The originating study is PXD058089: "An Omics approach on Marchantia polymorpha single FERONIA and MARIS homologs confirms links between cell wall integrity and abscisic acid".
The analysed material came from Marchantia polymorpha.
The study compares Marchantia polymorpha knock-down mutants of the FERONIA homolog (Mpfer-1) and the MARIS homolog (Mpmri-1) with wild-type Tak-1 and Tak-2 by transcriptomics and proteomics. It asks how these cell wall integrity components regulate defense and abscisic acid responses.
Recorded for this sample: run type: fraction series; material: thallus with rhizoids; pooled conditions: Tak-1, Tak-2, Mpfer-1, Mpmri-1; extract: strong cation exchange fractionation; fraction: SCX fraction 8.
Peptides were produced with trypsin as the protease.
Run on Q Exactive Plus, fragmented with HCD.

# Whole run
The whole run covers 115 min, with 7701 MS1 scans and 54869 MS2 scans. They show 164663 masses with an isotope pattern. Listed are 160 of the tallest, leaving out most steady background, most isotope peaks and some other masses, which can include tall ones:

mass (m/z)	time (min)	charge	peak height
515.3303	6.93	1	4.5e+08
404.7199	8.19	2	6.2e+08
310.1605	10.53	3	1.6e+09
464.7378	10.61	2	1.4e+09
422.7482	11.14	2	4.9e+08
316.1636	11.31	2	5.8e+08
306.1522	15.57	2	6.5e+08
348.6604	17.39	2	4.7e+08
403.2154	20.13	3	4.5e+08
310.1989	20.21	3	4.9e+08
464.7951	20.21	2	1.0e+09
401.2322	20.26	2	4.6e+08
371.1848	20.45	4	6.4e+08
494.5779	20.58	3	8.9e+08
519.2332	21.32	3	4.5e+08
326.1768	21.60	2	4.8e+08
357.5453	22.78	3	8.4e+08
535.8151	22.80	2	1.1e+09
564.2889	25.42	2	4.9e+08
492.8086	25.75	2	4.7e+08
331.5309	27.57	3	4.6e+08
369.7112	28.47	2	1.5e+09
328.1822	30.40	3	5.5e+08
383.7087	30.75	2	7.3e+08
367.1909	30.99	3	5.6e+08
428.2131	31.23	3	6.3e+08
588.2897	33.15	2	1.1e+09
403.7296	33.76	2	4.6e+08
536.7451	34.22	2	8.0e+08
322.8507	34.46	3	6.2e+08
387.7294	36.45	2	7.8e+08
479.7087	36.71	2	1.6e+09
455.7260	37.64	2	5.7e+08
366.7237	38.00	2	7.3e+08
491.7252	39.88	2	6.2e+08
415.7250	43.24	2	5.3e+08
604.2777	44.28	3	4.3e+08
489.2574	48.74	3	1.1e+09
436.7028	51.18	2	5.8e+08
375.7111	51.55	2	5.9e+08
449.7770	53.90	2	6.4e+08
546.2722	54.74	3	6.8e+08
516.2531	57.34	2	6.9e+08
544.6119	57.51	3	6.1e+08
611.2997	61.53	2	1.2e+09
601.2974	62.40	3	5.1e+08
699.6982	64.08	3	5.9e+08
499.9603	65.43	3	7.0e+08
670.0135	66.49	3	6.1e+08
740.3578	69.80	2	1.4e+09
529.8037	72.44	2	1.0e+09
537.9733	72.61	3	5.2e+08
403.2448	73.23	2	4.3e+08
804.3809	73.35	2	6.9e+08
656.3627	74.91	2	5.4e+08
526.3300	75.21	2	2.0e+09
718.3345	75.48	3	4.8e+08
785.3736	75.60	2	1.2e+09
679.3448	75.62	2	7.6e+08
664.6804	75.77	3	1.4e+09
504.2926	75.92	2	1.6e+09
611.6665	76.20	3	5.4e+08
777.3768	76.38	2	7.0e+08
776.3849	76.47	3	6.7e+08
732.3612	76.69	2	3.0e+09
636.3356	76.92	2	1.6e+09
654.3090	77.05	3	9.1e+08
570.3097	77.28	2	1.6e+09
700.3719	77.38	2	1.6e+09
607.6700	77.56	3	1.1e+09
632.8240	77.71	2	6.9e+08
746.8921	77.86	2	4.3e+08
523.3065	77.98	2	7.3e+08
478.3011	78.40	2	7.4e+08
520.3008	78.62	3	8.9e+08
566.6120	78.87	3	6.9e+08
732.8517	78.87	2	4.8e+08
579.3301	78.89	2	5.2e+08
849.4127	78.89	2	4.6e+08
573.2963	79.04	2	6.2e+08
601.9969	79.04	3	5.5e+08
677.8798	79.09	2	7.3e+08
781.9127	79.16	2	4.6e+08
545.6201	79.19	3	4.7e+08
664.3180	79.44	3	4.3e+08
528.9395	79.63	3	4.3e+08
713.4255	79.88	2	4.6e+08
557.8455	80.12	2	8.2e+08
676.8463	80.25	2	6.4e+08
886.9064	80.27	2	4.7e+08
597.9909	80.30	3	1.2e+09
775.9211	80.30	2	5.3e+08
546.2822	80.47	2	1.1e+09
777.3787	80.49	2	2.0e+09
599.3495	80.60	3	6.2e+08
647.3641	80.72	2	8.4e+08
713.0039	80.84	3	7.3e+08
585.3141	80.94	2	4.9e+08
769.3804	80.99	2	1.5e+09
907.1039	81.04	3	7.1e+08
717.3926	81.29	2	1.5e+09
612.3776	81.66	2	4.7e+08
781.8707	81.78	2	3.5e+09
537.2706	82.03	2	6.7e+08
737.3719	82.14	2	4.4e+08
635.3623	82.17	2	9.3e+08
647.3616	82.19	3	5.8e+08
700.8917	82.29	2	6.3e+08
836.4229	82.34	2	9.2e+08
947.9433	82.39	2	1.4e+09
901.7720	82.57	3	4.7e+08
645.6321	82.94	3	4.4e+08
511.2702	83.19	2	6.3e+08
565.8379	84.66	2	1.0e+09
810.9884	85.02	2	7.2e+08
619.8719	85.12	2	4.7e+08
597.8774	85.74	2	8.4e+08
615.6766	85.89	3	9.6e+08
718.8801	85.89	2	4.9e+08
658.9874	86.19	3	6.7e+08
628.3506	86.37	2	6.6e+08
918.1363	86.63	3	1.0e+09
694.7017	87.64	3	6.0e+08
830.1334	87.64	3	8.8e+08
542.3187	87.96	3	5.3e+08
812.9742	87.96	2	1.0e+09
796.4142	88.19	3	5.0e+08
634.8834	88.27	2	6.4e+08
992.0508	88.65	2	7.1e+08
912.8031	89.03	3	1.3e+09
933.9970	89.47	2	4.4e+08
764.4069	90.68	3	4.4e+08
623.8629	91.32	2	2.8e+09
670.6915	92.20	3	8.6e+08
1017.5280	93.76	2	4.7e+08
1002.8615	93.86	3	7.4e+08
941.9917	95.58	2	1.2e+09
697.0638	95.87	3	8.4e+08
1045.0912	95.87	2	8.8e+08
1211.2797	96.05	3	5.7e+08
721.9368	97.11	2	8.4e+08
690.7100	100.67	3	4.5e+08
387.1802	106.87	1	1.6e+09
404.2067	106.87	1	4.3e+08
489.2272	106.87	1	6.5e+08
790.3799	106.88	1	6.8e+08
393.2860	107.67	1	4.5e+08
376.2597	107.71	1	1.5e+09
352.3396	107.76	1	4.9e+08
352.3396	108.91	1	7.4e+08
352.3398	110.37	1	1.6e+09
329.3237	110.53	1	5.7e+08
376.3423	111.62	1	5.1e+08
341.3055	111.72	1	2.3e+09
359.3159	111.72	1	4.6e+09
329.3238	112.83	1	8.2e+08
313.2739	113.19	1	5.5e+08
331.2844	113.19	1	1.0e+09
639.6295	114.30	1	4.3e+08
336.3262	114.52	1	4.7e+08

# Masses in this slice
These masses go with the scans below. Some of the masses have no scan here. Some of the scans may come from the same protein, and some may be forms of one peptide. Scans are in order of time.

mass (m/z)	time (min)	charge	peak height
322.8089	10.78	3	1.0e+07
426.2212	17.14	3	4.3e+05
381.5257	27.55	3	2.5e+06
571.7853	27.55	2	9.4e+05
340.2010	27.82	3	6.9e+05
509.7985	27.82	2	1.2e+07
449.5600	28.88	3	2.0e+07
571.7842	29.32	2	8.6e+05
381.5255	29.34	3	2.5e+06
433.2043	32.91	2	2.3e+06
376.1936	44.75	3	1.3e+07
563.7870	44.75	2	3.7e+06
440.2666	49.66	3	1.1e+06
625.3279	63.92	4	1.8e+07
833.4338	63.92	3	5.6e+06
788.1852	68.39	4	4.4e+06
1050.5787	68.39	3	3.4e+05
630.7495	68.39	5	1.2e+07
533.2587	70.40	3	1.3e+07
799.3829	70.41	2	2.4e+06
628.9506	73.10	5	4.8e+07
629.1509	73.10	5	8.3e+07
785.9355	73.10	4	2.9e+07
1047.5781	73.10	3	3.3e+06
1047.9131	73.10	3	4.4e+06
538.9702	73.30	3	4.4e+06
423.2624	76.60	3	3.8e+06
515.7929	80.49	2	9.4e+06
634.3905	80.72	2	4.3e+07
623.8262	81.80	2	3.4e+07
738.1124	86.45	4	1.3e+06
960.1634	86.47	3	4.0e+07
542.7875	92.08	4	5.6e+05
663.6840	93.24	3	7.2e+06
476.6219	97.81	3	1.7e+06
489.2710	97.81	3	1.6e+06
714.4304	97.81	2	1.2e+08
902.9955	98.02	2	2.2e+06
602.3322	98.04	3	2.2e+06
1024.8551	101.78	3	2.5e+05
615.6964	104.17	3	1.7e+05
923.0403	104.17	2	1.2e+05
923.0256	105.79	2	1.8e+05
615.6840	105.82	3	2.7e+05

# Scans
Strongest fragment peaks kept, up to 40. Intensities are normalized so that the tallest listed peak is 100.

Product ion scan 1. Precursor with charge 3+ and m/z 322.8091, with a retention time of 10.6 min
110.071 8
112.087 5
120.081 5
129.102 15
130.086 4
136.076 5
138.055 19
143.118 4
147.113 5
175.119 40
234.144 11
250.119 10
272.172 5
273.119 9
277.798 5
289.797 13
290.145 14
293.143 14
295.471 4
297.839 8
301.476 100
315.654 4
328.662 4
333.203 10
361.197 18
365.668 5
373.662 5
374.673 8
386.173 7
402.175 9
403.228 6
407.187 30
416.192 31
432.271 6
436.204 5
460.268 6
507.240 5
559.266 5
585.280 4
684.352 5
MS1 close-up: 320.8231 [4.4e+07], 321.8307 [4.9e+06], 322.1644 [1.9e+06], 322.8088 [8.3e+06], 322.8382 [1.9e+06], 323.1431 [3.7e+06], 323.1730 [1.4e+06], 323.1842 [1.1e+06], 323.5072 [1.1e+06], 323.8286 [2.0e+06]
Putative IDs: unknown

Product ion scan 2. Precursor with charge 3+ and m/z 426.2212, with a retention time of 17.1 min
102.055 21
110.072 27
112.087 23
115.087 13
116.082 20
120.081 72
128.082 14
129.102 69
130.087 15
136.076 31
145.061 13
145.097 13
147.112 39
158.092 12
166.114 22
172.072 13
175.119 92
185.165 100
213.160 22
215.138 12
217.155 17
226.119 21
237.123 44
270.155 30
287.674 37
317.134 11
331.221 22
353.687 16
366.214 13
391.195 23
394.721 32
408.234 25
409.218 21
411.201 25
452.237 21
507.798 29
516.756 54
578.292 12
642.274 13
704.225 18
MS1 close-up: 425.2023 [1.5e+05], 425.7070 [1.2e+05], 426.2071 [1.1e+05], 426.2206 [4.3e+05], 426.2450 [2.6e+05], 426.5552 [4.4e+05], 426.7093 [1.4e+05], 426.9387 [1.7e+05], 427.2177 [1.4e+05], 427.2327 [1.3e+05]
Putative IDs: unidentified

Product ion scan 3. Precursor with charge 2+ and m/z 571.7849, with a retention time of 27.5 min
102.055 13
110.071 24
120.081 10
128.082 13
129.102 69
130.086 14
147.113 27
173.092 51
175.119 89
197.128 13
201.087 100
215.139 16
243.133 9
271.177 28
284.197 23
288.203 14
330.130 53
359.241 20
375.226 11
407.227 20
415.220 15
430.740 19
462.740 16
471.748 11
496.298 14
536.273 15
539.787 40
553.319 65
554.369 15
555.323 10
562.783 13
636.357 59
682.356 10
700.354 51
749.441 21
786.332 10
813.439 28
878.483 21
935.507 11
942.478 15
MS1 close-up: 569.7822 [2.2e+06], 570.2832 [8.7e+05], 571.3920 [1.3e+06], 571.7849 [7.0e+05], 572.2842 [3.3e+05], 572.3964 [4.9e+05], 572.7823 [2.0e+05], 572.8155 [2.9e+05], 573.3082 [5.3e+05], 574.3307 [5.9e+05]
Putative IDs:
1. AEEIM(ox)GHAIR	very high
Protein: Probable voltage-gated potassium channel subunit beta (AXG93_4102s1030, A0A176VXZ8)
Explained peaks:
102.055 imm E
110.071 imm H
173.092 a2
175.119 y1
201.087 b2
215.139 internal EI-CO
243.133 internal EI
271.177 y2-NH3
288.203 y2
330.130 b3
359.241 y3
375.226 y7-CH4SO²⁺
407.227 y7²⁺
462.740 y8-H2O²⁺
471.748 y8²⁺
496.298 y4
536.273 y9²⁺
539.787 precursor-CH4SO²⁺
553.319 y5
562.783 precursor-H2O²⁺
636.357 y6-CH4SO
700.354 y6
749.441 y7-CH4SO
813.439 y7
878.483 y8-CH4SO
942.478 y8

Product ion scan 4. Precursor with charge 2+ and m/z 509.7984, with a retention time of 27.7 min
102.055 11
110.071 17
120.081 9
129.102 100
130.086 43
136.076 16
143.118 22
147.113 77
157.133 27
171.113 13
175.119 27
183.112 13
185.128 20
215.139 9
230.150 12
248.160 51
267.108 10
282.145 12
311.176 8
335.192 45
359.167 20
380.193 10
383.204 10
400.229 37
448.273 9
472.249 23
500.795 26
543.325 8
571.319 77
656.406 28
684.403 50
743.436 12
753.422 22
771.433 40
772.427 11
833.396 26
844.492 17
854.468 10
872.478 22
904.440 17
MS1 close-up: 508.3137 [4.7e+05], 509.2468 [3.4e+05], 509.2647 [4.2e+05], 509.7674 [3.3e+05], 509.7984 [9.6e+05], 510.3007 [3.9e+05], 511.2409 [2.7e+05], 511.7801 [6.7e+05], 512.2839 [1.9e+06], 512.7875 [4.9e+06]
Putative IDs:
1. RSDLVISTK	very high
Protein: Probable voltage-gated potassium channel subunit beta (AXG93_4102s1030, A0A176VXZ8)
Explained peaks:
129.102 y1-H2O
130.086 y1-NH3
147.113 y1
230.150 y2-H2O
248.160 y2
335.192 y3
359.167 b3
448.273 y4
472.249 b4
500.795 precursor-H2O²⁺
543.325 a5
571.319 b5
656.406 a6
684.403 b6
743.436 a7
753.422 b7-H2O
771.433 b7
844.492 a8
854.468 b8-H2O
872.478 b8

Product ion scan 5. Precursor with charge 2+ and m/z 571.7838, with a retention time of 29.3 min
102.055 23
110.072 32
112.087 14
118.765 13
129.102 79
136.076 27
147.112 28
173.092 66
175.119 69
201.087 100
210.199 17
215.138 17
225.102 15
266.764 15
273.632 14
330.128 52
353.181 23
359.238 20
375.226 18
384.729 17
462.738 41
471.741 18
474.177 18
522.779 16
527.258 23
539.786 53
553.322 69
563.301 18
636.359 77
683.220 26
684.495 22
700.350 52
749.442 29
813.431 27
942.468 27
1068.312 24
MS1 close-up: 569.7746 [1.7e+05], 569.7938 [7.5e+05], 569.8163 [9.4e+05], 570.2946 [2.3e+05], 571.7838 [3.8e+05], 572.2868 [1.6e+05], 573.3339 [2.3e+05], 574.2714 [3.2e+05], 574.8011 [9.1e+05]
The same precursor as scan 3, but 2 min later. Shared peaks include that scan's b3, y1, y3, y5, y6, y7, y8 and y8²⁺.
Putative IDs:
1. AEEIM(ox)GHAIR	very high
Protein: Probable voltage-gated potassium channel subunit beta (AXG93_4102s1030, A0A176VXZ8)
Explained peaks:
102.055 imm E
110.072 imm H
112.087 imm R-NH3
173.092 a2
175.119 y1
201.087 b2
330.128 b3
359.238 y3
462.738 y8-H2O²⁺
471.741 y8²⁺
527.258 y9-H2O²⁺
539.786 precursor-CH4SO²⁺
553.322 y5
700.350 y6
749.442 y7-CH4SO
813.431 y7
942.468 y8

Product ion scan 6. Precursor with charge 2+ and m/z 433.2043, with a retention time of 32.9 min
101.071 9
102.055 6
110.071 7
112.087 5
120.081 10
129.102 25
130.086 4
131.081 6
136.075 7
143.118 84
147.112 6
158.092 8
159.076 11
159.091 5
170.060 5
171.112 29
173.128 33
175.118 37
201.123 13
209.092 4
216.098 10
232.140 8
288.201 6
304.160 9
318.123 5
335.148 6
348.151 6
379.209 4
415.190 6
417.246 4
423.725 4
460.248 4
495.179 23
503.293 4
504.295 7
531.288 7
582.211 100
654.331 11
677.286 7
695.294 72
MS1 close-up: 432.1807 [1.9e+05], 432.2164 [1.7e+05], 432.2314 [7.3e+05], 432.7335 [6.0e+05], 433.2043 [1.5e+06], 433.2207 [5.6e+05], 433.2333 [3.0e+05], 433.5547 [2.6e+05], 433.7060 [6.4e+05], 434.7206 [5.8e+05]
Putative IDs:
1. GLLSC(cam)C(cam)R	very high
Protein: Probable voltage-gated potassium channel subunit beta (AXG93_4102s1030, A0A176VXZ8)
Explained peaks:
112.087 imm R-NH3
143.118 a2
158.092 y1-NH3
171.112 b2
173.128 internal LS-CO
175.118 y1
201.123 internal LS
318.123 y2-NH3
335.148 y2
348.151 y5²⁺
495.179 y3
582.211 y4
677.286 y5-H2O
695.294 y5

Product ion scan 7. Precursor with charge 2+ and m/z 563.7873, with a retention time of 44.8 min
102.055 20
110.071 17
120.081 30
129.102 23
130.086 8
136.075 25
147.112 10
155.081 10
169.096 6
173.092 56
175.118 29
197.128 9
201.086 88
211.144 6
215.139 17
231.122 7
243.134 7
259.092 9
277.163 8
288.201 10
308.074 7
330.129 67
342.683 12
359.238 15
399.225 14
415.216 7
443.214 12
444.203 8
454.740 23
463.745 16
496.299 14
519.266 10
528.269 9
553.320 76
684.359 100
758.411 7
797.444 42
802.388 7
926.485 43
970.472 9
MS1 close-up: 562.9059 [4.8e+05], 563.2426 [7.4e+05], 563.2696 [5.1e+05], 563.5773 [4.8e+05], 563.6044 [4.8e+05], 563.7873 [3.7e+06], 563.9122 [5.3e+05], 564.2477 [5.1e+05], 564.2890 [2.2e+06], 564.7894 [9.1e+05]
Relative to scan 5, the neutral mass is about 15.99 Da lighter. Recurring here: scan 5's b2, b3, y1, y3 and y5. Moved by the same mass, divided by the ion's charge: that scan's y6 to 684.359, y7 to 797.444, y8 to 926.485, y8²⁺ to 463.745.
Putative IDs:
1. AEEIMGHAIR	very high
Protein: Probable voltage-gated potassium channel subunit beta (AXG93_4102s1030, A0A176VXZ8)
Explained peaks:
102.055 imm E
110.071 imm H
173.092 a2
175.118 y1
201.086 b2
215.139 internal EI-CO
243.134 internal EI
259.092 internal EE
277.163 y5²⁺
288.201 y2
330.129 b3
342.683 y6²⁺
359.238 y3
399.225 y7²⁺
415.216 a4
443.214 b4
454.740 y8-H2O²⁺
463.745 y8²⁺
496.299 y4
519.266 y9-H2O²⁺
528.269 y9²⁺
553.320 y5
684.359 y6
797.444 y7
926.485 y8

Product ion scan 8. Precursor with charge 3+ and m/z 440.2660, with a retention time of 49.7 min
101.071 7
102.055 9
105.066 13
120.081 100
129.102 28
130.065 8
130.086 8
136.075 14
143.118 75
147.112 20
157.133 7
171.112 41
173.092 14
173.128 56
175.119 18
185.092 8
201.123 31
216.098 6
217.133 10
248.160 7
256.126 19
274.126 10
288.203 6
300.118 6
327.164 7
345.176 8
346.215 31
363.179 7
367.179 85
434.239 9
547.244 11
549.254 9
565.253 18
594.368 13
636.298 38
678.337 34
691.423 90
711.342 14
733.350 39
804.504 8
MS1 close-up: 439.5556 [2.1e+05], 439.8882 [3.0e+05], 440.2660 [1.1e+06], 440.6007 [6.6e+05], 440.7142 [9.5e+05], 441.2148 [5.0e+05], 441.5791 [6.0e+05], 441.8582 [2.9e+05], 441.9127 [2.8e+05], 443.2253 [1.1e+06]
Putative IDs:
1. GLATTALPPRPPK	high
Protein: 30S ribosomal protein S31, chloroplastic (AXG93_1923s1110, A0A176VF44)
Explained peaks:
129.102 y1-H2O
130.086 y1-NH3
143.118 a2
147.112 y1
171.112 b2
345.176 internal ATTA
346.215 y6²⁺
594.368 y5
691.423 y6
804.504 y7

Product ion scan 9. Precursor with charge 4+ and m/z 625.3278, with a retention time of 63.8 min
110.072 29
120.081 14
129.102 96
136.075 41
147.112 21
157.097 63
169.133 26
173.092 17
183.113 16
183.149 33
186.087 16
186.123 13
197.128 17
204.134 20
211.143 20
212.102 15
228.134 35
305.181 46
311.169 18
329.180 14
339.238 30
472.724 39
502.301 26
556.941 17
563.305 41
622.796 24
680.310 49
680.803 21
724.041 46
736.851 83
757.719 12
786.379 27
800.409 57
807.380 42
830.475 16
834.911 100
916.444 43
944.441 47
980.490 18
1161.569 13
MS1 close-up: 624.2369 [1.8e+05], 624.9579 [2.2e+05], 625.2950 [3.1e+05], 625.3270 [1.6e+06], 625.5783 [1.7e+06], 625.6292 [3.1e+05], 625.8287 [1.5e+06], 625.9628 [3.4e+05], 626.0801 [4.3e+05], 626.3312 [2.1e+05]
Putative IDs:
1. VGATPIKYPVIDNSVHGSVSGDTGK	very high
Protein: Uncharacterized protein (Mp_3g19350, A0AAF6B2I9)
Explained peaks:
110.072 imm H
129.102 a2
136.075 imm Y
147.112 y1
157.097 b2
169.133 internal PV-CO
173.092 internal AT
183.149 internal PI-CO
186.123 y2-H2O
197.128 internal PV
204.134 y2
211.143 internal PI
228.134 b3
305.181 y3
311.169 b4-H2O
329.180 b4
339.238 internal PIK
472.724 y10²⁺
502.301 internal PIKY
556.941 y17³⁺
622.796 y13²⁺
680.310 y14²⁺
724.041 y21³⁺
736.851 y15²⁺
757.719 y22³⁺
786.379 y16²⁺
800.409 y24³⁺
807.380 y9
830.475 b8
834.911 y17²⁺
916.444 y18²⁺
944.441 y10
980.490 y19²⁺

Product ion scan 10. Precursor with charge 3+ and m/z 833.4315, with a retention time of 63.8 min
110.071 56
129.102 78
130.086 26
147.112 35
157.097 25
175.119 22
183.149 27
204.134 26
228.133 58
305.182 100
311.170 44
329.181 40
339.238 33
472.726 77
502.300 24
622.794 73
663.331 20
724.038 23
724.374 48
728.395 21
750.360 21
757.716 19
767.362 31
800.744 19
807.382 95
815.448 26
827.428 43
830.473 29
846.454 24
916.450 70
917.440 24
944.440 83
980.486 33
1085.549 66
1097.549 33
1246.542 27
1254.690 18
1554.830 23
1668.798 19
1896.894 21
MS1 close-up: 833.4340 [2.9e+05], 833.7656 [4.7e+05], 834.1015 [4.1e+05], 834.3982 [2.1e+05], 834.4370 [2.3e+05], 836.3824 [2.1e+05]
The same neutral mass as scan 9, in a different charge state and at about the same time. Recurring here: that scan's y2, y3, y9, y10, y10²⁺, y13²⁺, y18²⁺ and y19²⁺.
Putative IDs:
1. VGATPIKYPVIDNSVHGSVSGDTGK	very high
Protein: Uncharacterized protein (Mp_3g19350, A0AAF6B2I9)
Explained peaks:
110.071 imm H
129.102 a2
130.086 y1-NH3
147.112 y1
157.097 b2
204.134 y2
228.133 b3
305.182 y3
311.170 b4-H2O
329.181 b4
339.238 internal PIK
472.726 y10²⁺
502.300 internal PIKY
622.794 y13²⁺
663.331 y7
728.395 b14²⁺
750.360 y8
807.382 y9
827.428 precursor-H2O³⁺
830.473 b8
846.454 b16²⁺
916.450 y18²⁺
944.440 y10
980.486 y19²⁺
1085.549 y21²⁺
1097.549 b22²⁺
1254.690 b12
1554.830 b15
1668.798 y17

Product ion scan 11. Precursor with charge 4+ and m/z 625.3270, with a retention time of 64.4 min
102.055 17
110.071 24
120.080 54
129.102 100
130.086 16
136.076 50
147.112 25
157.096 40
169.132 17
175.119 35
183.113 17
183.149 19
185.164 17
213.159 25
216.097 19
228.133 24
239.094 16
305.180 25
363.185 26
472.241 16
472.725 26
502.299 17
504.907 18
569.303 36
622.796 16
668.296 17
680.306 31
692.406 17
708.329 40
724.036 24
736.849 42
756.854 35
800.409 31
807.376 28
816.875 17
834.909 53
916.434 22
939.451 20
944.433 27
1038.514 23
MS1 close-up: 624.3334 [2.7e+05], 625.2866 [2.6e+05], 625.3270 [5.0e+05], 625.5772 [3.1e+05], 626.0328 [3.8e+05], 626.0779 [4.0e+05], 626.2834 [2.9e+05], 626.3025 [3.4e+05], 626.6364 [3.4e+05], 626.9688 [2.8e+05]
Same precursor as scan 9. Recurring here: scan 9's y10²⁺, y13²⁺, y14²⁺, y15²⁺, y17²⁺, y18²⁺, y21³⁺ and y24³⁺.
Putative IDs:
1. VGATPIKYPVIDNSVHGSVSGDTGK	very high
Protein: Uncharacterized protein (Mp_3g19350, A0AAF6B2I9)
Explained peaks:
110.071 imm H
129.102 a2
130.086 y1-NH3
136.076 imm Y
147.112 y1
157.096 b2
185.164 internal VI-CO
213.159 internal VI
228.133 b3
305.180 y3
472.725 y10²⁺
502.299 internal PIKY
622.796 y13²⁺
680.306 y14²⁺
724.036 y21³⁺
736.849 y15²⁺
800.409 y24³⁺
807.376 y9
834.909 y17²⁺
916.434 y18²⁺
944.433 y10

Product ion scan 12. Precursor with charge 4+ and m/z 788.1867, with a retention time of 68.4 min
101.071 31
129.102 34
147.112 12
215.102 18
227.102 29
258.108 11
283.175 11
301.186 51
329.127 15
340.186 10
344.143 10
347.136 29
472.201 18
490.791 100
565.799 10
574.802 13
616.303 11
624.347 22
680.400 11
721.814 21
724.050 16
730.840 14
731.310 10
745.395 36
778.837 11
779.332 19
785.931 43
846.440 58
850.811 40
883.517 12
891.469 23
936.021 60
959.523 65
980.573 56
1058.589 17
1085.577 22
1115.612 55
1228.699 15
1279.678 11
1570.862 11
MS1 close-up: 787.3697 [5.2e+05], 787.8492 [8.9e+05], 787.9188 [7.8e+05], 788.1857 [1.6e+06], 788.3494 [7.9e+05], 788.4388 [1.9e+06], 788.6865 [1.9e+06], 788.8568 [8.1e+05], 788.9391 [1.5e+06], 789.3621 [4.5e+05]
Putative IDs:
1. VDEQKPPGITTLPGKVDEHKPPGITTLPGK	high
Protein: Uncharacterized protein (Mp_3g19350, A0AAF6B2I9)
Explained peaks:
101.071 imm Q
129.102 y1-H2O
147.112 y1
215.102 b2
258.108 internal EQ
283.175 y3-H2O
301.186 y3
344.143 b3
472.201 b4
490.791 y10²⁺
574.802 b11-H2O²⁺
624.347 y18³⁺
724.050 b20³⁺
745.395 y14²⁺
785.931 y15-H2O²⁺
850.811 y25³⁺
883.517 y9
936.021 y18²⁺
980.573 y10
1085.577 b20²⁺
1228.699 y12-NH3
1279.678 b12
1570.862 y15-H2O

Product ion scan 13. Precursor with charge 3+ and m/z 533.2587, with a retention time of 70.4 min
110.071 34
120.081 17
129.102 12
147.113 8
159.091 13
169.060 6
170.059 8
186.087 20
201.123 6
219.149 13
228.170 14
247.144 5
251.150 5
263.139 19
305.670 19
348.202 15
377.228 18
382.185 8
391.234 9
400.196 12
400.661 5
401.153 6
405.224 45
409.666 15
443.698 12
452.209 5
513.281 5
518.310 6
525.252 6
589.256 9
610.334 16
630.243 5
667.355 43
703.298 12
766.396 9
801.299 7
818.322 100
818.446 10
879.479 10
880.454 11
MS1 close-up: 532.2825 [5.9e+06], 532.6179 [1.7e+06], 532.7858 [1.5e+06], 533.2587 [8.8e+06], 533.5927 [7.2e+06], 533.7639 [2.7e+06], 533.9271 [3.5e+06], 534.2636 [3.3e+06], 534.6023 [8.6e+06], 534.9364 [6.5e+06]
Putative IDs:
1. STRDENDLGPLHPF	very high
Protein: Ketol-acid reductoisomerase, chloroplastic (Mp_1g12950, A0AAF6APK1)
Explained peaks:
110.071 imm H
120.081 imm F
251.150 internal LH
263.139 y2
305.670 y5²⁺
348.202 internal PLH
382.185 y3-H2O
400.196 y3
400.661 b7-H2O²⁺
401.153 b7-NH3²⁺
405.224 internal GPLH
409.666 b7²⁺
513.281 y4
589.256 b5
610.334 y5
667.355 y6
703.298 b6
801.299 b7-NH3
818.322 b7

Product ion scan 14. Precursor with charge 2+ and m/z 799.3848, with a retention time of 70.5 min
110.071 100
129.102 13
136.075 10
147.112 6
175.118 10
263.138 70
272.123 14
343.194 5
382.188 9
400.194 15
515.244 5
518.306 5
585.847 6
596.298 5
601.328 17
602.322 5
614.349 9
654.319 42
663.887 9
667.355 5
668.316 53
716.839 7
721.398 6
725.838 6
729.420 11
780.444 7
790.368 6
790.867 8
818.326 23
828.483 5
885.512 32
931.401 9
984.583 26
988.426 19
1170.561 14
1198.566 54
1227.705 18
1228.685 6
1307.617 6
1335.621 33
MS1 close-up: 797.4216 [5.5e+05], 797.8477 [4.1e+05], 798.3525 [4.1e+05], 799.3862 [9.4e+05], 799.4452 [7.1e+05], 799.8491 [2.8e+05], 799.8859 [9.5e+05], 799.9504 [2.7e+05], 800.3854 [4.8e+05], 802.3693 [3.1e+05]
Same neutral mass as scan 13, at another charge and at about the same time. The peaks in common include that scan's b7, y2, y3 and y6.
Putative IDs:
1. STRDENDLGPLHPF	high
Protein: Ketol-acid reductoisomerase, chloroplastic (Mp_1g12950, A0AAF6APK1)
Explained peaks:
110.071 imm H
263.138 y2
382.188 y3-H2O
400.194 y3
667.355 y6
668.316 b12²⁺
716.839 b13²⁺
780.444 y7
790.368 precursor-H2O²⁺
790.867 precursor-NH3²⁺
818.326 b7
931.401 b8
988.426 b9
1198.566 b11
1335.621 b12

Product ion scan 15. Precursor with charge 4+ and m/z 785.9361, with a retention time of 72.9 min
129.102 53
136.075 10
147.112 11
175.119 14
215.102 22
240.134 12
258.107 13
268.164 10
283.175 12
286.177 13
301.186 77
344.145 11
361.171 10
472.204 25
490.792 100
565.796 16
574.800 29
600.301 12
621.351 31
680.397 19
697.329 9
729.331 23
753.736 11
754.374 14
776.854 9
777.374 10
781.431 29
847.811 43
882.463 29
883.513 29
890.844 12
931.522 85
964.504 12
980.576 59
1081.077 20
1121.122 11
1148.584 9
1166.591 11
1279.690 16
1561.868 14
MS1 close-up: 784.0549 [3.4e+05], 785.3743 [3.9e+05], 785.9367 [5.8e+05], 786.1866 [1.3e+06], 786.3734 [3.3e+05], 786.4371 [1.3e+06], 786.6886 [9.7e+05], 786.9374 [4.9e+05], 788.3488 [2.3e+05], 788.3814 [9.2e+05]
Putative IDs:
1. VDEQKPPGITTLPGKVDEQKPPGITTLPGK	high
Protein: Uncharacterized protein (Mp_3g19350, A0AAF6B2I9)
Explained peaks:
129.102 y1-H2O
147.112 y1
215.102 b2
258.107 internal EQ
268.164 internal PGI
283.175 y3-H2O
301.186 y3
344.145 b3
472.204 b4
490.792 y10²⁺
574.800 b11-H2O²⁺
600.301 b5
621.351 y18³⁺
777.374 b7-NH3
781.431 b15²⁺
847.811 y25³⁺
883.513 y9
931.522 y18²⁺
964.504 b9
980.576 y10
1081.077 b20²⁺
1148.584 b11-H2O
1166.591 b11
1279.690 b12
1561.868 b15

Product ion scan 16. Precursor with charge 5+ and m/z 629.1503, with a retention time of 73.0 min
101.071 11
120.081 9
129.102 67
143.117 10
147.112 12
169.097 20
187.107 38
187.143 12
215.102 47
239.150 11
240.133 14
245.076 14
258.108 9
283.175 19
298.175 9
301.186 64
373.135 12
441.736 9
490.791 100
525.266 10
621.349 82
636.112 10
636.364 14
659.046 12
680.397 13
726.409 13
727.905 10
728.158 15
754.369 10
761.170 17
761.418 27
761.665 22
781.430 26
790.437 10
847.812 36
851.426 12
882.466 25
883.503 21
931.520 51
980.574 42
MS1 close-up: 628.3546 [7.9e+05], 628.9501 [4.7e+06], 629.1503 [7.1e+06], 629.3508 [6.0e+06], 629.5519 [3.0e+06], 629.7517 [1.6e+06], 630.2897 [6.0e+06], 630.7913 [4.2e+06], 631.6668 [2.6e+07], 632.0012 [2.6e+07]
Putative IDs:
1. VDEQKPPGITTLPGKVDEQKPPGITTLPGK picked at isotope +1	high
Protein: Uncharacterized protein (Mp_3g19350, A0AAF6B2I9)
Explained peaks:
101.071 imm Q
129.102 y1-H2O
147.112 y1
187.107 a2
215.102 b2
245.076 internal DE
258.108 internal EQ
283.175 y3-H2O
301.186 y3
373.135 internal DEQ
490.791 y10²⁺
621.349 y18³⁺
659.046 y19³⁺
726.409 y21³⁺
781.430 b15²⁺
790.437 y15²⁺
847.812 y25³⁺
851.426 b8
931.520 y18²⁺
980.574 y10

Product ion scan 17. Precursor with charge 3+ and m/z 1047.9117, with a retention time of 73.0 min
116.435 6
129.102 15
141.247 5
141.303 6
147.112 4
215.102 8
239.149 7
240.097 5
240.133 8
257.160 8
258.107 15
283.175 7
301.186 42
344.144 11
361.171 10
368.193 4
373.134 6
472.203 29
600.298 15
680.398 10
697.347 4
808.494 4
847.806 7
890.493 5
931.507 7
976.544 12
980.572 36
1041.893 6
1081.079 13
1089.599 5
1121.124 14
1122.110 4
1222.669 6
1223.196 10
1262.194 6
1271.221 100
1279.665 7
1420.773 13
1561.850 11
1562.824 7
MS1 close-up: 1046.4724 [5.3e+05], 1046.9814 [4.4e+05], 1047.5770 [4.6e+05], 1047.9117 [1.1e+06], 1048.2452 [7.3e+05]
Putative IDs:
1. VDEQKPPGITTLPGKVDEQKPPGITTLPGK picked at isotope +1	high
Protein: Uncharacterized protein (Mp_3g19350, A0AAF6B2I9)
Explained peaks:
129.102 y1-H2O
147.112 y1
215.102 b2
240.097 internal EQ-H2O
257.160 internal QK
258.107 internal EQ
283.175 y3-H2O
301.186 y3
344.144 b3
373.134 internal DEQ
472.203 b4
600.298 b5
697.347 b6
931.507 y18²⁺
980.572 y10
1041.893 precursor-NH3³⁺
1081.079 b20²⁺
1222.669 y24²⁺
1262.194 y25-H2O²⁺
1271.221 y25²⁺
1279.665 b12
1420.773 b27²⁺
1561.850 b15
1562.824 y15-NH3

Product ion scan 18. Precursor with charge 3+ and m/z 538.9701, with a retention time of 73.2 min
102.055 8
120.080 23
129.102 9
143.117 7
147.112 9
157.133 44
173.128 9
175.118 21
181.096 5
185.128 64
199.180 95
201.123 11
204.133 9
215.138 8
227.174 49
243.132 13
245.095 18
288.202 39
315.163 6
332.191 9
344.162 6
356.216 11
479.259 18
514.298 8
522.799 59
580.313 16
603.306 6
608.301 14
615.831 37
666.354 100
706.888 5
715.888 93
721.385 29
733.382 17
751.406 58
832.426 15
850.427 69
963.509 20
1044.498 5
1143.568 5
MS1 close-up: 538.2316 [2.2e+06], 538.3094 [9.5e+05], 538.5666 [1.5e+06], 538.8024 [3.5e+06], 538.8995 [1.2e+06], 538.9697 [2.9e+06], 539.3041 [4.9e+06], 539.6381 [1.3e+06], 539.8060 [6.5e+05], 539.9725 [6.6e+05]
Putative IDs:
1. IAVTADAGFVRPELR	very high
Protein: Ketol-acid reductoisomerase, chloroplastic (Mp_1g12950, A0AAF6APK1)
Explained peaks:
102.055 imm E
120.080 imm F
157.133 a2
173.128 internal VT-CO
175.118 y1
185.128 b2
201.123 internal VT
215.138 internal EL-CO
243.132 internal EL
288.202 y2
514.298 y4
522.799 y9²⁺
580.313 y10²⁺
615.831 y11²⁺
666.354 y12²⁺
706.888 y13-H2O²⁺
715.888 y13²⁺
751.406 y14²⁺

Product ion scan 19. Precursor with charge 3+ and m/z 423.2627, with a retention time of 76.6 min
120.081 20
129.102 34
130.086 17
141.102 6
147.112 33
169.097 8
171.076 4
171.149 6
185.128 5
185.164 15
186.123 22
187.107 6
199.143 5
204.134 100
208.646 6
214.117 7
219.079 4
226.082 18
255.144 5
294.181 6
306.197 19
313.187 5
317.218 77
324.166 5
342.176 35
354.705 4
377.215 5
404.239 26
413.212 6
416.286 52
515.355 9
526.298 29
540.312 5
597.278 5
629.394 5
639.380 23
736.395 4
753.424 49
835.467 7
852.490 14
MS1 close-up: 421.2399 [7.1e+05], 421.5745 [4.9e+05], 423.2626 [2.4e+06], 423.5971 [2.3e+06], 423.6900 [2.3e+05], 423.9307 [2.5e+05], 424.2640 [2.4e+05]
Putative IDs:
1. NVGQLILNVLGK	high
Protein: Uncharacterized protein (Mp_3g19350, A0AAF6B2I9)
Explained peaks:
129.102 y1-H2O
130.086 y1-NH3
147.112 y1
186.123 a2
187.107 y2-NH3
204.134 y2
208.646 y4²⁺
214.117 b2
317.218 y3
416.286 y4
835.467 b8-NH3
852.490 b8

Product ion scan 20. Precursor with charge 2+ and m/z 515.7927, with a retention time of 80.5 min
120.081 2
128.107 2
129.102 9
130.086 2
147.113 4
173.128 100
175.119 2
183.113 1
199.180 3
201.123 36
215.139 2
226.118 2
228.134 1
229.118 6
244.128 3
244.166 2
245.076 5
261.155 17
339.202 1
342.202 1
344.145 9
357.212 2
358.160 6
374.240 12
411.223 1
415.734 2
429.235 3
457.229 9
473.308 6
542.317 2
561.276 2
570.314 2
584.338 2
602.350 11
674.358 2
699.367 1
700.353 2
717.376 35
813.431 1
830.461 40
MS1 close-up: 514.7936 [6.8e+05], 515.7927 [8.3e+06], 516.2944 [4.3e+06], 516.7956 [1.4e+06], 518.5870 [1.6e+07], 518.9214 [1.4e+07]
Putative IDs:
1. SLIDEVLNK	very high
Protein: Probable voltage-gated potassium channel subunit beta (AXG93_4102s1030, A0A176VXZ8)
Explained peaks:
129.102 y1-H2O
130.086 y1-NH3
147.113 y1
173.128 a2
183.113 b2-H2O
201.123 b2
228.134 internal LN
229.118 internal ID
244.128 y2-NH3
245.076 internal DE
261.155 y2
342.202 internal LID
344.145 internal DEV
357.212 y3-NH3
358.160 internal IDE
374.240 y3
411.223 b4-H2O
415.734 y7²⁺
429.235 b4
457.229 internal IDEV
473.308 y4
584.338 y5-H2O
602.350 y5
699.367 y6-H2O
700.353 y6-NH3
717.376 y6
813.431 y7-NH3
830.461 y7

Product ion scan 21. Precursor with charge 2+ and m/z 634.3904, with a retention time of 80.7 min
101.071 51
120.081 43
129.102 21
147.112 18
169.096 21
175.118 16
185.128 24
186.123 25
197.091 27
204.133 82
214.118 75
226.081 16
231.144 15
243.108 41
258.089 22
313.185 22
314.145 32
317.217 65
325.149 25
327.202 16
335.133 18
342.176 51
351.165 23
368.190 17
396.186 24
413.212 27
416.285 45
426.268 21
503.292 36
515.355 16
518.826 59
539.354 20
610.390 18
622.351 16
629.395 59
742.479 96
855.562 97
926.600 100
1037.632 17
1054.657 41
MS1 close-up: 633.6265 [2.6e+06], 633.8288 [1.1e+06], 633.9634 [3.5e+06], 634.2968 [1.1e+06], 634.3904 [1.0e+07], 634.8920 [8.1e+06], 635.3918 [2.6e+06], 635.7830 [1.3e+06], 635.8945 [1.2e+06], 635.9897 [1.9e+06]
Putative IDs:
1. NVQGLILNVLGK	moderate
2. NVGQLILNVLGK	very low
Two adjacent residues could be the other way round.
Explained peaks (first sequence):
101.071 imm Q
129.102 y1-H2O
147.112 y1
186.123 a2
197.091 b2-NH3
204.133 y2
214.118 b2
317.217 y3
325.149 b3-NH3
327.202 internal LNV
342.176 b3
416.285 y4
926.600 y9
1037.632 y10-NH3
1054.657 y10

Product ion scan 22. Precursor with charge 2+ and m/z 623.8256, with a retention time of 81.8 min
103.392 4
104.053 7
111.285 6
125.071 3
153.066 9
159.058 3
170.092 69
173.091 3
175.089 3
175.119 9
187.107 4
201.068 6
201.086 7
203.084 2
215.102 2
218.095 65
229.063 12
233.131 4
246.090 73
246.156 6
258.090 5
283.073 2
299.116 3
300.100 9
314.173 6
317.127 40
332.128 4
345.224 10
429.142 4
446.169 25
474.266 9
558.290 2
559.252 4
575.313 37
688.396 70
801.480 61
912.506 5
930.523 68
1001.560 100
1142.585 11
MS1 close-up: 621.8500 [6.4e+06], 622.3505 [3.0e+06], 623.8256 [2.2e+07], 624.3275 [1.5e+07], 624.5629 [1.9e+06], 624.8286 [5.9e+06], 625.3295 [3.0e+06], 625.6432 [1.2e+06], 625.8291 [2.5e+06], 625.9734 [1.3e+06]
Putative IDs:
1. NMAEIITEVAR	very high
Protein: Uncharacterized protein (Mp_3g19350, A0AAF6B2I9)
Explained peaks:
104.053 imm M
173.091 internal AE-CO
175.089 internal MA-CO
175.119 y1
201.086 internal AE
203.084 internal MA
218.095 a2
229.063 b2-NH3
246.090 b2
246.156 y2
299.116 b3-H2O
300.100 b3-NH3
314.173 internal AEI
317.127 b3
332.128 internal MAE
345.224 y3
429.142 b4-NH3
446.169 b4
474.266 y4
558.290 y5-NH3
559.252 b5
575.313 y5
688.396 y6
801.480 y7
912.506 y8-H2O
930.523 y8
1001.560 y9

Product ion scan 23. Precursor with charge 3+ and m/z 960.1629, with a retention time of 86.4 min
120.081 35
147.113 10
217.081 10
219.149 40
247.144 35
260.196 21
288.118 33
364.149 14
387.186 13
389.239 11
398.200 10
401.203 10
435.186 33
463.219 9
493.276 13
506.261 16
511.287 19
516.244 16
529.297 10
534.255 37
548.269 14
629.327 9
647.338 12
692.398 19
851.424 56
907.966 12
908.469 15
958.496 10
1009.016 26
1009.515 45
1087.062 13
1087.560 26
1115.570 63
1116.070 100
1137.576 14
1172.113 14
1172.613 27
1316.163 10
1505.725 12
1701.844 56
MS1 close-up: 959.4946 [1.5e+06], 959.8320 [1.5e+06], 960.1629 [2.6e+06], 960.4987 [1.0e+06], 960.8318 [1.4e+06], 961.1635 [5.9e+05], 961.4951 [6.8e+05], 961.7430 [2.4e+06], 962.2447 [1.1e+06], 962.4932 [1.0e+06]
Putative IDs:
1. VFTDAIGGVTTLPVSSGHGSVSDGFVEIK picked at isotope +2	very high
Protein: Uncharacterized protein (Mp_3g19350, A0AAF6B2I9)
Explained peaks:
120.081 imm F
147.113 y1
217.081 internal TD
219.149 a2
247.144 b2
260.196 y2
288.118 internal TDA
364.149 internal FTD
389.239 y3
401.203 internal TDAI
435.186 internal FTDA
463.219 b4
506.261 a5
516.244 b5-H2O
534.255 b5
629.327 b6-H2O
647.338 b6
692.398 y6
851.424 y17²⁺
907.966 y18²⁺
908.469 y18²⁺ iso1
958.496 y19²⁺
1009.016 y20²⁺
1009.515 y20²⁺ iso1
1087.062 y22²⁺
1087.560 y22²⁺ iso1
1115.570 y23²⁺
1116.070 y23²⁺ iso1
1137.576 y11
1172.113 y24²⁺
1172.613 y24²⁺ iso1
1505.725 y15
1701.844 y17

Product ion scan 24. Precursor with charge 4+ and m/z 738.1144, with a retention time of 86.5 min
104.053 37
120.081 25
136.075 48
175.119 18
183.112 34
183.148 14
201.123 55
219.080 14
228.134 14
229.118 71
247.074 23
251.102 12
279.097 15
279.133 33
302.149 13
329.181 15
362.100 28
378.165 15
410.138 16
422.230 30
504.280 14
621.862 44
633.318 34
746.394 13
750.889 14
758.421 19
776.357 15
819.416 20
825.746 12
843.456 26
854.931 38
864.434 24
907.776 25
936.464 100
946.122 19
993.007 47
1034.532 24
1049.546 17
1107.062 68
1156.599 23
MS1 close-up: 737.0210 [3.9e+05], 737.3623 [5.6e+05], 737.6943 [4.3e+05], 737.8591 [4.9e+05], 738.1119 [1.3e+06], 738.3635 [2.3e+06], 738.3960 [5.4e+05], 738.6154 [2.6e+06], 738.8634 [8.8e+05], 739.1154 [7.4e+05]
Putative IDs:
1. LDMDYVDLIYAHRPDTSTPIEETVR	very high
Protein: Probable voltage-gated potassium channel subunit beta (AXG93_4102s1030, A0A176VXZ8)
Explained peaks:
104.053 imm M
136.075 imm Y
175.119 y1
201.123 a2
219.080 internal DM-CO
229.118 b2
247.074 internal DM
251.102 internal DY-CO
279.097 internal DY
362.100 internal DMD
378.165 internal DYV
410.138 internal MDY
422.230 y7²⁺
504.280 y4
633.318 y5
746.394 y6
750.889 y13²⁺
819.416 y14²⁺
825.746 y21³⁺
843.456 y7
854.931 y15²⁺
907.776 y23³⁺
936.464 y16²⁺
946.122 y24³⁺
993.007 y17²⁺
1049.546 y18²⁺
1107.062 y19²⁺
1156.599 y20²⁺

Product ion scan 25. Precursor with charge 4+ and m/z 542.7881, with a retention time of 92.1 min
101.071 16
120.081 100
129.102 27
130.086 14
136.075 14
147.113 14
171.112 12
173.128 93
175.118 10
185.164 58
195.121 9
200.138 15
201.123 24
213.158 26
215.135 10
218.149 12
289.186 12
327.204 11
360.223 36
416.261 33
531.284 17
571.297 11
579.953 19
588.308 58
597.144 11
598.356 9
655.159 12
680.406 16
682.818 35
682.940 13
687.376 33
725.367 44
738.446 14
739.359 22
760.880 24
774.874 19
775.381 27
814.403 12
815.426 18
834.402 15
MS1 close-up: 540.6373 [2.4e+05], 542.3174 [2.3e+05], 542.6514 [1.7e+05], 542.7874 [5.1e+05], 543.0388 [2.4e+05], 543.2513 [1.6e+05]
Putative IDs: none found

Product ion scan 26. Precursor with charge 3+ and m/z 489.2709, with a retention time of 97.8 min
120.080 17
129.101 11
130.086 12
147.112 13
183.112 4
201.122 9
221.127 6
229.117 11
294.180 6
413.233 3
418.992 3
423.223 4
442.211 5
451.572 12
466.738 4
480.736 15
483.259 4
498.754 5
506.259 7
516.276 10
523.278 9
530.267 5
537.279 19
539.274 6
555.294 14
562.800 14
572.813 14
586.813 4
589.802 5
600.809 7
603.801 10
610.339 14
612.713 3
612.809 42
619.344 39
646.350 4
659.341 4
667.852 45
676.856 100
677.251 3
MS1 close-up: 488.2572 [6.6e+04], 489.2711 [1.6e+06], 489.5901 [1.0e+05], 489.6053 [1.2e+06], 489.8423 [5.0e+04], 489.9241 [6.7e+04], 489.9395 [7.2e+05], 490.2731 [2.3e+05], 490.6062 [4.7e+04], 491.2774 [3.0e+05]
Putative IDs:
1. IDLIALPLGEVFK plus a calcium ion in place of two protons (+37.947 Da), site not determined	moderate
Protein: Uncharacterized protein (Mp_3g19350, A0AAF6B2I9), if the peptide is right
Explained peaks:
120.080 imm F
129.101 y1-H2O
130.086 y1-NH3
147.112 y1
201.122 a2
229.117 b2
294.180 y2
413.233 y11³⁺
451.572 y12³⁺
506.259 y9²⁺
562.800 y10²⁺
610.339 y11-H2O²⁺
619.344 y11²⁺
667.852 y12-H2O²⁺
676.856 y12²⁺

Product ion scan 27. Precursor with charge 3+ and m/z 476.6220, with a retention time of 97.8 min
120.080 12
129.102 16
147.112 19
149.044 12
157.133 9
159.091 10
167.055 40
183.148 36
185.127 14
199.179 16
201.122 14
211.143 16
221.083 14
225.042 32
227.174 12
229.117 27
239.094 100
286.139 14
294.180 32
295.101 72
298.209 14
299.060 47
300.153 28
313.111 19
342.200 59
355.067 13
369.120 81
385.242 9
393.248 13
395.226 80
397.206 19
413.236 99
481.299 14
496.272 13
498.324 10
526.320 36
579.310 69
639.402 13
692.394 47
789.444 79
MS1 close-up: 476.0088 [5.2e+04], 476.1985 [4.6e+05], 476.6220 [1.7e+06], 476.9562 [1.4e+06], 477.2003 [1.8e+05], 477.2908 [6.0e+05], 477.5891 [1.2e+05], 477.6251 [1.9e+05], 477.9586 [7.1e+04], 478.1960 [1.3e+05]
Putative IDs:
1. IDLIALPLGEVFK	very high
Protein: Uncharacterized protein (Mp_3g19350, A0AAF6B2I9)
Explained peaks:
120.080 imm F
129.102 y1-H2O
147.112 y1
201.122 a2
229.117 b2
286.139 internal GEV
294.180 y2
298.209 internal LIA
300.153 internal LGE
342.200 b3
393.248 y3
395.226 y7²⁺
397.206 internal PLGE
413.236 internal DLIA
496.272 internal PLGEV
498.324 a5
526.320 b5
579.310 y5
639.402 b6
692.394 y6
789.444 y7

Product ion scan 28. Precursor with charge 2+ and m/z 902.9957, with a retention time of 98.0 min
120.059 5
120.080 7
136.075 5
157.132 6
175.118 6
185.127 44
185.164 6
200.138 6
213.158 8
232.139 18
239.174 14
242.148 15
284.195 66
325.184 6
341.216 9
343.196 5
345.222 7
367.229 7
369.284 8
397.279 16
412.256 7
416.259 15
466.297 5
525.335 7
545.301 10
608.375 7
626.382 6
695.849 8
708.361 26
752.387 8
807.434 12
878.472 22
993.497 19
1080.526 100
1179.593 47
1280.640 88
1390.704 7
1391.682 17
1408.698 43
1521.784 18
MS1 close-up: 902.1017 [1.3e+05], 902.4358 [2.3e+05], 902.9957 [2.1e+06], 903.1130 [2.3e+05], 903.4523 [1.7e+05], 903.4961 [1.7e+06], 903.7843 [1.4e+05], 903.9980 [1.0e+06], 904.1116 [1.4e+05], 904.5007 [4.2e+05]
Putative IDs:
1. LAVLQTVSDAVYEAIGR	very high
Protein: Uncharacterized protein (Mp_3g19350, A0AAF6B2I9)
Explained peaks:
136.075 imm Y
157.132 a2
175.118 y1
185.127 b2
185.164 internal VL-CO
213.158 internal VL
232.139 y2
242.148 internal LQ
284.195 b3
325.184 internal LQT-H2O
341.216 internal VLQ
343.196 internal LQT
345.222 y3
369.284 a4
397.279 b4
412.256 internal AVLQ
416.259 y4
525.335 b5
545.301 y5
608.375 b6-H2O
626.382 b6
695.849 y13-H2O²⁺
708.361 y6
752.387 y14-H2O²⁺
807.434 y7
878.472 y8
993.497 y9
1080.526 y10
1179.593 y11
1280.640 y12
1391.682 y13-NH3
1408.698 y13
1521.784 y14

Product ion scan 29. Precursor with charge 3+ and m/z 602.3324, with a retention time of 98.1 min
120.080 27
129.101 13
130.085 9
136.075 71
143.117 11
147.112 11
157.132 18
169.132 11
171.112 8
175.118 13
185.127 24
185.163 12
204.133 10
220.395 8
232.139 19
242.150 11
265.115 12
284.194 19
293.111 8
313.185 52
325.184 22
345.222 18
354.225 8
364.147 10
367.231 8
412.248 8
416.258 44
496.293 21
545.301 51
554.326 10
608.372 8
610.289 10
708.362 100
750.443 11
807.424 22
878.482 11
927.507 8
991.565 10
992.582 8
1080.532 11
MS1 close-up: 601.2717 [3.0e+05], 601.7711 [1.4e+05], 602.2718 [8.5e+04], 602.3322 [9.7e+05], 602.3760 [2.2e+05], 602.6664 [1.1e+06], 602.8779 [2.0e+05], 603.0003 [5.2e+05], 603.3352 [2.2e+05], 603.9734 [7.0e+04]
Same neutral mass as scan 28, at another charge and at about the same time. The peaks in common include scan 28's y1, y2, y3, y4, y5, y6, y7 and y10.
Putative IDs:
1. LAVLQTVSDAVYEAIGR	very high
Protein: Uncharacterized protein (Mp_3g19350, A0AAF6B2I9)
Explained peaks:
136.075 imm Y
143.117 internal AV-CO
157.132 a2
171.112 internal AV
175.118 y1
185.127 b2
232.139 y2
242.150 internal LQ
265.115 internal YE-CO
284.194 b3
293.111 internal YE
345.222 y3
364.147 internal YEA
416.258 y4
545.301 y5
608.372 b6-H2O
708.362 y6
807.424 y7
927.507 b9
1080.532 y10

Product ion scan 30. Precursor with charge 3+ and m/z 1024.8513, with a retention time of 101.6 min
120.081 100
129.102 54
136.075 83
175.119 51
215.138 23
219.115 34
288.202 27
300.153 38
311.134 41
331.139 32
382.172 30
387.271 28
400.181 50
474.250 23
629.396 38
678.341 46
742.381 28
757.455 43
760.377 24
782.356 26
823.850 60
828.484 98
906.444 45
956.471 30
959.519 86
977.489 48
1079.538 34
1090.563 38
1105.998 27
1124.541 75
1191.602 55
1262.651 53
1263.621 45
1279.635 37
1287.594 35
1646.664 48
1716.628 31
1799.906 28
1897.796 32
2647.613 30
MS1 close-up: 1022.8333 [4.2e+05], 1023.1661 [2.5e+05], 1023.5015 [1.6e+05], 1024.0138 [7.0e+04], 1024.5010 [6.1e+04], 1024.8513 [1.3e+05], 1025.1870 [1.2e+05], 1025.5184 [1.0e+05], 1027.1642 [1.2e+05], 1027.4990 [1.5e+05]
Putative IDs:
1. DENDLGPLHPFTAGVFVATMMAQIEVLR picked at isotope +1	high
Protein: Ketol-acid reductoisomerase, chloroplastic (Mp_1g12950, A0AAF6APK1)
Explained peaks:
120.081 imm F
175.119 y1
288.202 y2
331.139 internal MAQ
387.271 y3
400.181 internal NDLG
629.396 y5
757.455 y6
828.484 y7
959.519 y8
1090.563 y9
1191.602 y10
1262.651 y11

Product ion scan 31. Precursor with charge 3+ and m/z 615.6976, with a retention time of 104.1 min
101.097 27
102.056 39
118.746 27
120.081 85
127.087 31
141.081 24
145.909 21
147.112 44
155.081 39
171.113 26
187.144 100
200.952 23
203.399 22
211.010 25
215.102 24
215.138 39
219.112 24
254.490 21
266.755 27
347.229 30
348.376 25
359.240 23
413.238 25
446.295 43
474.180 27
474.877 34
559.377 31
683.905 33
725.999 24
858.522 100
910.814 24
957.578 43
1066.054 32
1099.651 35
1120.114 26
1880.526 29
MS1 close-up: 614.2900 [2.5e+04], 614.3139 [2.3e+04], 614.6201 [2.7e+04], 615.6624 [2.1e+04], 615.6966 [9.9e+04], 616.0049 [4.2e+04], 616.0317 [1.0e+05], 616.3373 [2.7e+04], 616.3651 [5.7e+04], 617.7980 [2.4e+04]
Putative IDs:
1. TIAFALEAAVDALIVSLK	high
Protein: Uncharacterized protein (Mp_3g19350, A0AAF6B2I9)
Explained peaks:
102.056 imm E
120.081 imm F
147.112 y1
171.113 internal AV
187.144 a2
215.102 internal VD
215.138 b2
219.112 internal AF
347.229 y3
413.238 internal DALI
446.295 y4
559.377 y5
858.522 y8

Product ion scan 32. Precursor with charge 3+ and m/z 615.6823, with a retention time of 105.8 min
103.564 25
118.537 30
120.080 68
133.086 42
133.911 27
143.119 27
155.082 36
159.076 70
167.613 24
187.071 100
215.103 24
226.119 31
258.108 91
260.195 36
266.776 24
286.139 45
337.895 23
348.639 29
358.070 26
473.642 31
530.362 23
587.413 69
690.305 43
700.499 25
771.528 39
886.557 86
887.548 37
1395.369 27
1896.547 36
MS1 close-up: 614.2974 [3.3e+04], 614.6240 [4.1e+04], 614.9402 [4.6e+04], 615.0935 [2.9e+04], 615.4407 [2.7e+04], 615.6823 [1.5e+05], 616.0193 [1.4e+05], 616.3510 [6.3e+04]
Putative IDs:
1. DAAFAVDVAVDALITLLK	high
Protein: Uncharacterized protein (Mp_3g19350, A0AAF6B2I9)
Explained peaks:
120.080 imm F
159.076 a2
187.071 b2
215.103 internal VD
258.108 b3
260.195 y2
286.139 internal AVD
587.413 y5
690.305 b7
700.499 y6
771.528 y7
886.557 y8

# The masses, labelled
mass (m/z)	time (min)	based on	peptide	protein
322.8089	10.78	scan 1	not assigned	-
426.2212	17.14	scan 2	not assigned	-
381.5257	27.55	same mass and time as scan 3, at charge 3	AEEIM(ox)GHAIR	Probable voltage-gated potassium channel subunit beta (A0A176VXZ8)
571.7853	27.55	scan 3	AEEIM(ox)GHAIR	Probable voltage-gated potassium channel subunit beta (A0A176VXZ8)
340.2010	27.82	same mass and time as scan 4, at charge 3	RSDLVISTK	Probable voltage-gated potassium channel subunit beta (A0A176VXZ8)
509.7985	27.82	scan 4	RSDLVISTK	Probable voltage-gated potassium channel subunit beta (A0A176VXZ8)
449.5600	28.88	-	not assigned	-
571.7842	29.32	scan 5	AEEIM(ox)GHAIR	Probable voltage-gated potassium channel subunit beta (A0A176VXZ8)
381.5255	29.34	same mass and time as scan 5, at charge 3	AEEIM(ox)GHAIR	Probable voltage-gated potassium channel subunit beta (A0A176VXZ8)
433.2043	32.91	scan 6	GLLSC(cam)C(cam)R	Probable voltage-gated potassium channel subunit beta (A0A176VXZ8)
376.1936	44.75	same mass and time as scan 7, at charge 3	AEEIMGHAIR	Probable voltage-gated potassium channel subunit beta (A0A176VXZ8)
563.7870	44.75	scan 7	AEEIMGHAIR	Probable voltage-gated potassium channel subunit beta (A0A176VXZ8)
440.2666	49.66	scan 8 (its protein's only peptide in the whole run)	GLATTALPPRPPK	30S ribosomal protein S31, chloroplastic (A0A176VF44) (rests on one peptide)
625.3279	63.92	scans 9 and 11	VGATPIKYPVIDNSVHGSVSGDTGK	Uncharacterized protein (A0AAF6B2I9)
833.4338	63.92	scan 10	VGATPIKYPVIDNSVHGSVSGDTGK	Uncharacterized protein (A0AAF6B2I9)
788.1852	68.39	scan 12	VDEQKPPGITTLPGKVDEHKPPGITTLPGK	Uncharacterized protein (A0AAF6B2I9)
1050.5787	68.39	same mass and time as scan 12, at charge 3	VDEQKPPGITTLPGKVDEHKPPGITTLPGK	Uncharacterized protein (A0AAF6B2I9)
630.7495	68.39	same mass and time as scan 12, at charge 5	VDEQKPPGITTLPGKVDEHKPPGITTLPGK	Uncharacterized protein (A0AAF6B2I9)
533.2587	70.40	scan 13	STRDENDLGPLHPF	Ketol-acid reductoisomerase, chloroplastic (A0AAF6APK1)
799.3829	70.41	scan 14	STRDENDLGPLHPF	Ketol-acid reductoisomerase, chloroplastic (A0AAF6APK1)
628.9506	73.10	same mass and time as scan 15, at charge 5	VDEQKPPGITTLPGKVDEQKPPGITTLPGK	Uncharacterized protein (A0AAF6B2I9)
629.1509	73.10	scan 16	VDEQKPPGITTLPGKVDEQKPPGITTLPGK picked at isotope +1	Uncharacterized protein (A0AAF6B2I9)
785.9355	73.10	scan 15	VDEQKPPGITTLPGKVDEQKPPGITTLPGK	Uncharacterized protein (A0AAF6B2I9)
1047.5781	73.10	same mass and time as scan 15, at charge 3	VDEQKPPGITTLPGKVDEQKPPGITTLPGK	Uncharacterized protein (A0AAF6B2I9)
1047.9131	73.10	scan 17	VDEQKPPGITTLPGKVDEQKPPGITTLPGK picked at isotope +1	Uncharacterized protein (A0AAF6B2I9)
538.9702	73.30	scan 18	IAVTADAGFVRPELR	Ketol-acid reductoisomerase, chloroplastic (A0AAF6APK1)
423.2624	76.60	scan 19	NVGQLILNVLGK	Uncharacterized protein (A0AAF6B2I9)
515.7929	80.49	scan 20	SLIDEVLNK	Probable voltage-gated potassium channel subunit beta (A0A176VXZ8)
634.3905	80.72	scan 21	NVQGLILNVLGK (uncertain)	-
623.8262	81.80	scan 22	NMAEIITEVAR	Uncharacterized protein (A0AAF6B2I9)
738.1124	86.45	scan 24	LDMDYVDLIYAHRPDTSTPIEETVR	Probable voltage-gated potassium channel subunit beta (A0A176VXZ8)
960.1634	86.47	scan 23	VFTDAIGGVTTLPVSSGHGSVSDGFVEIK picked at isotope +2	Uncharacterized protein (A0AAF6B2I9)
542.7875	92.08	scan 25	not assigned	-
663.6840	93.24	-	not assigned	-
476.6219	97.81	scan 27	IDLIALPLGEVFK	Uncharacterized protein (A0AAF6B2I9)
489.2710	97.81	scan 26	IDLIALPLGEVFK and a calcium ion in place of two protons (+37.947 Da), position not fixed by the fragments (uncertain)	Uncharacterized protein (A0AAF6B2I9), if the peptide is right
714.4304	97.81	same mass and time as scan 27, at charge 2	IDLIALPLGEVFK	Uncharacterized protein (A0AAF6B2I9)
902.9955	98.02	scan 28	LAVLQTVSDAVYEAIGR	Uncharacterized protein (A0AAF6B2I9)
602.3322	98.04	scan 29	LAVLQTVSDAVYEAIGR	Uncharacterized protein (A0AAF6B2I9)
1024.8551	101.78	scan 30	DENDLGPLHPFTAGVFVATMMAQIEVLR picked at isotope +1	Ketol-acid reductoisomerase, chloroplastic (A0AAF6APK1)
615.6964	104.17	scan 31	TIAFALEAAVDALIVSLK	Uncharacterized protein (A0AAF6B2I9)
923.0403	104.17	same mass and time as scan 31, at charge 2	TIAFALEAAVDALIVSLK	Uncharacterized protein (A0AAF6B2I9)
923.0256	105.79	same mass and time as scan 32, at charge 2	DAAFAVDVAVDALITLLK	Uncharacterized protein (A0AAF6B2I9)
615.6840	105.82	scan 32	DAAFAVDVAVDALITLLK	Uncharacterized protein (A0AAF6B2I9)

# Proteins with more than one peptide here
- Scans 3, 4, 5, 6, 7, 20 and 24: 5 peptides of Probable voltage-gated potassium channel subunit beta (AXG93_4102s1030, A0A176VXZ8). These scans cover residues 37-43, 61-70, 76-84, 113-137 and 244-252 of its 330 residues.
- Scans 9, 10, 11, 12, 15, 16, 17, 19, 22, 23, 27, 28, 29, 31 and 32: 10 peptides of Uncharacterized protein (Mp_3g19350, A0AAF6B2I9). These scans cover residues 204-220, 237-247, 424-441, 605-658, 855-879, 922-939, 1130-1159 and 1175-1204 of its 3118 residues. Scan 26 may belong here too.
- Scans 13, 14, 18 and 30: 3 peptides of Ketol-acid reductoisomerase, chloroplastic (Mp_1g12950, A0AAF6APK1). These scans cover residues 451-481 and 580-594 of its 595 residues.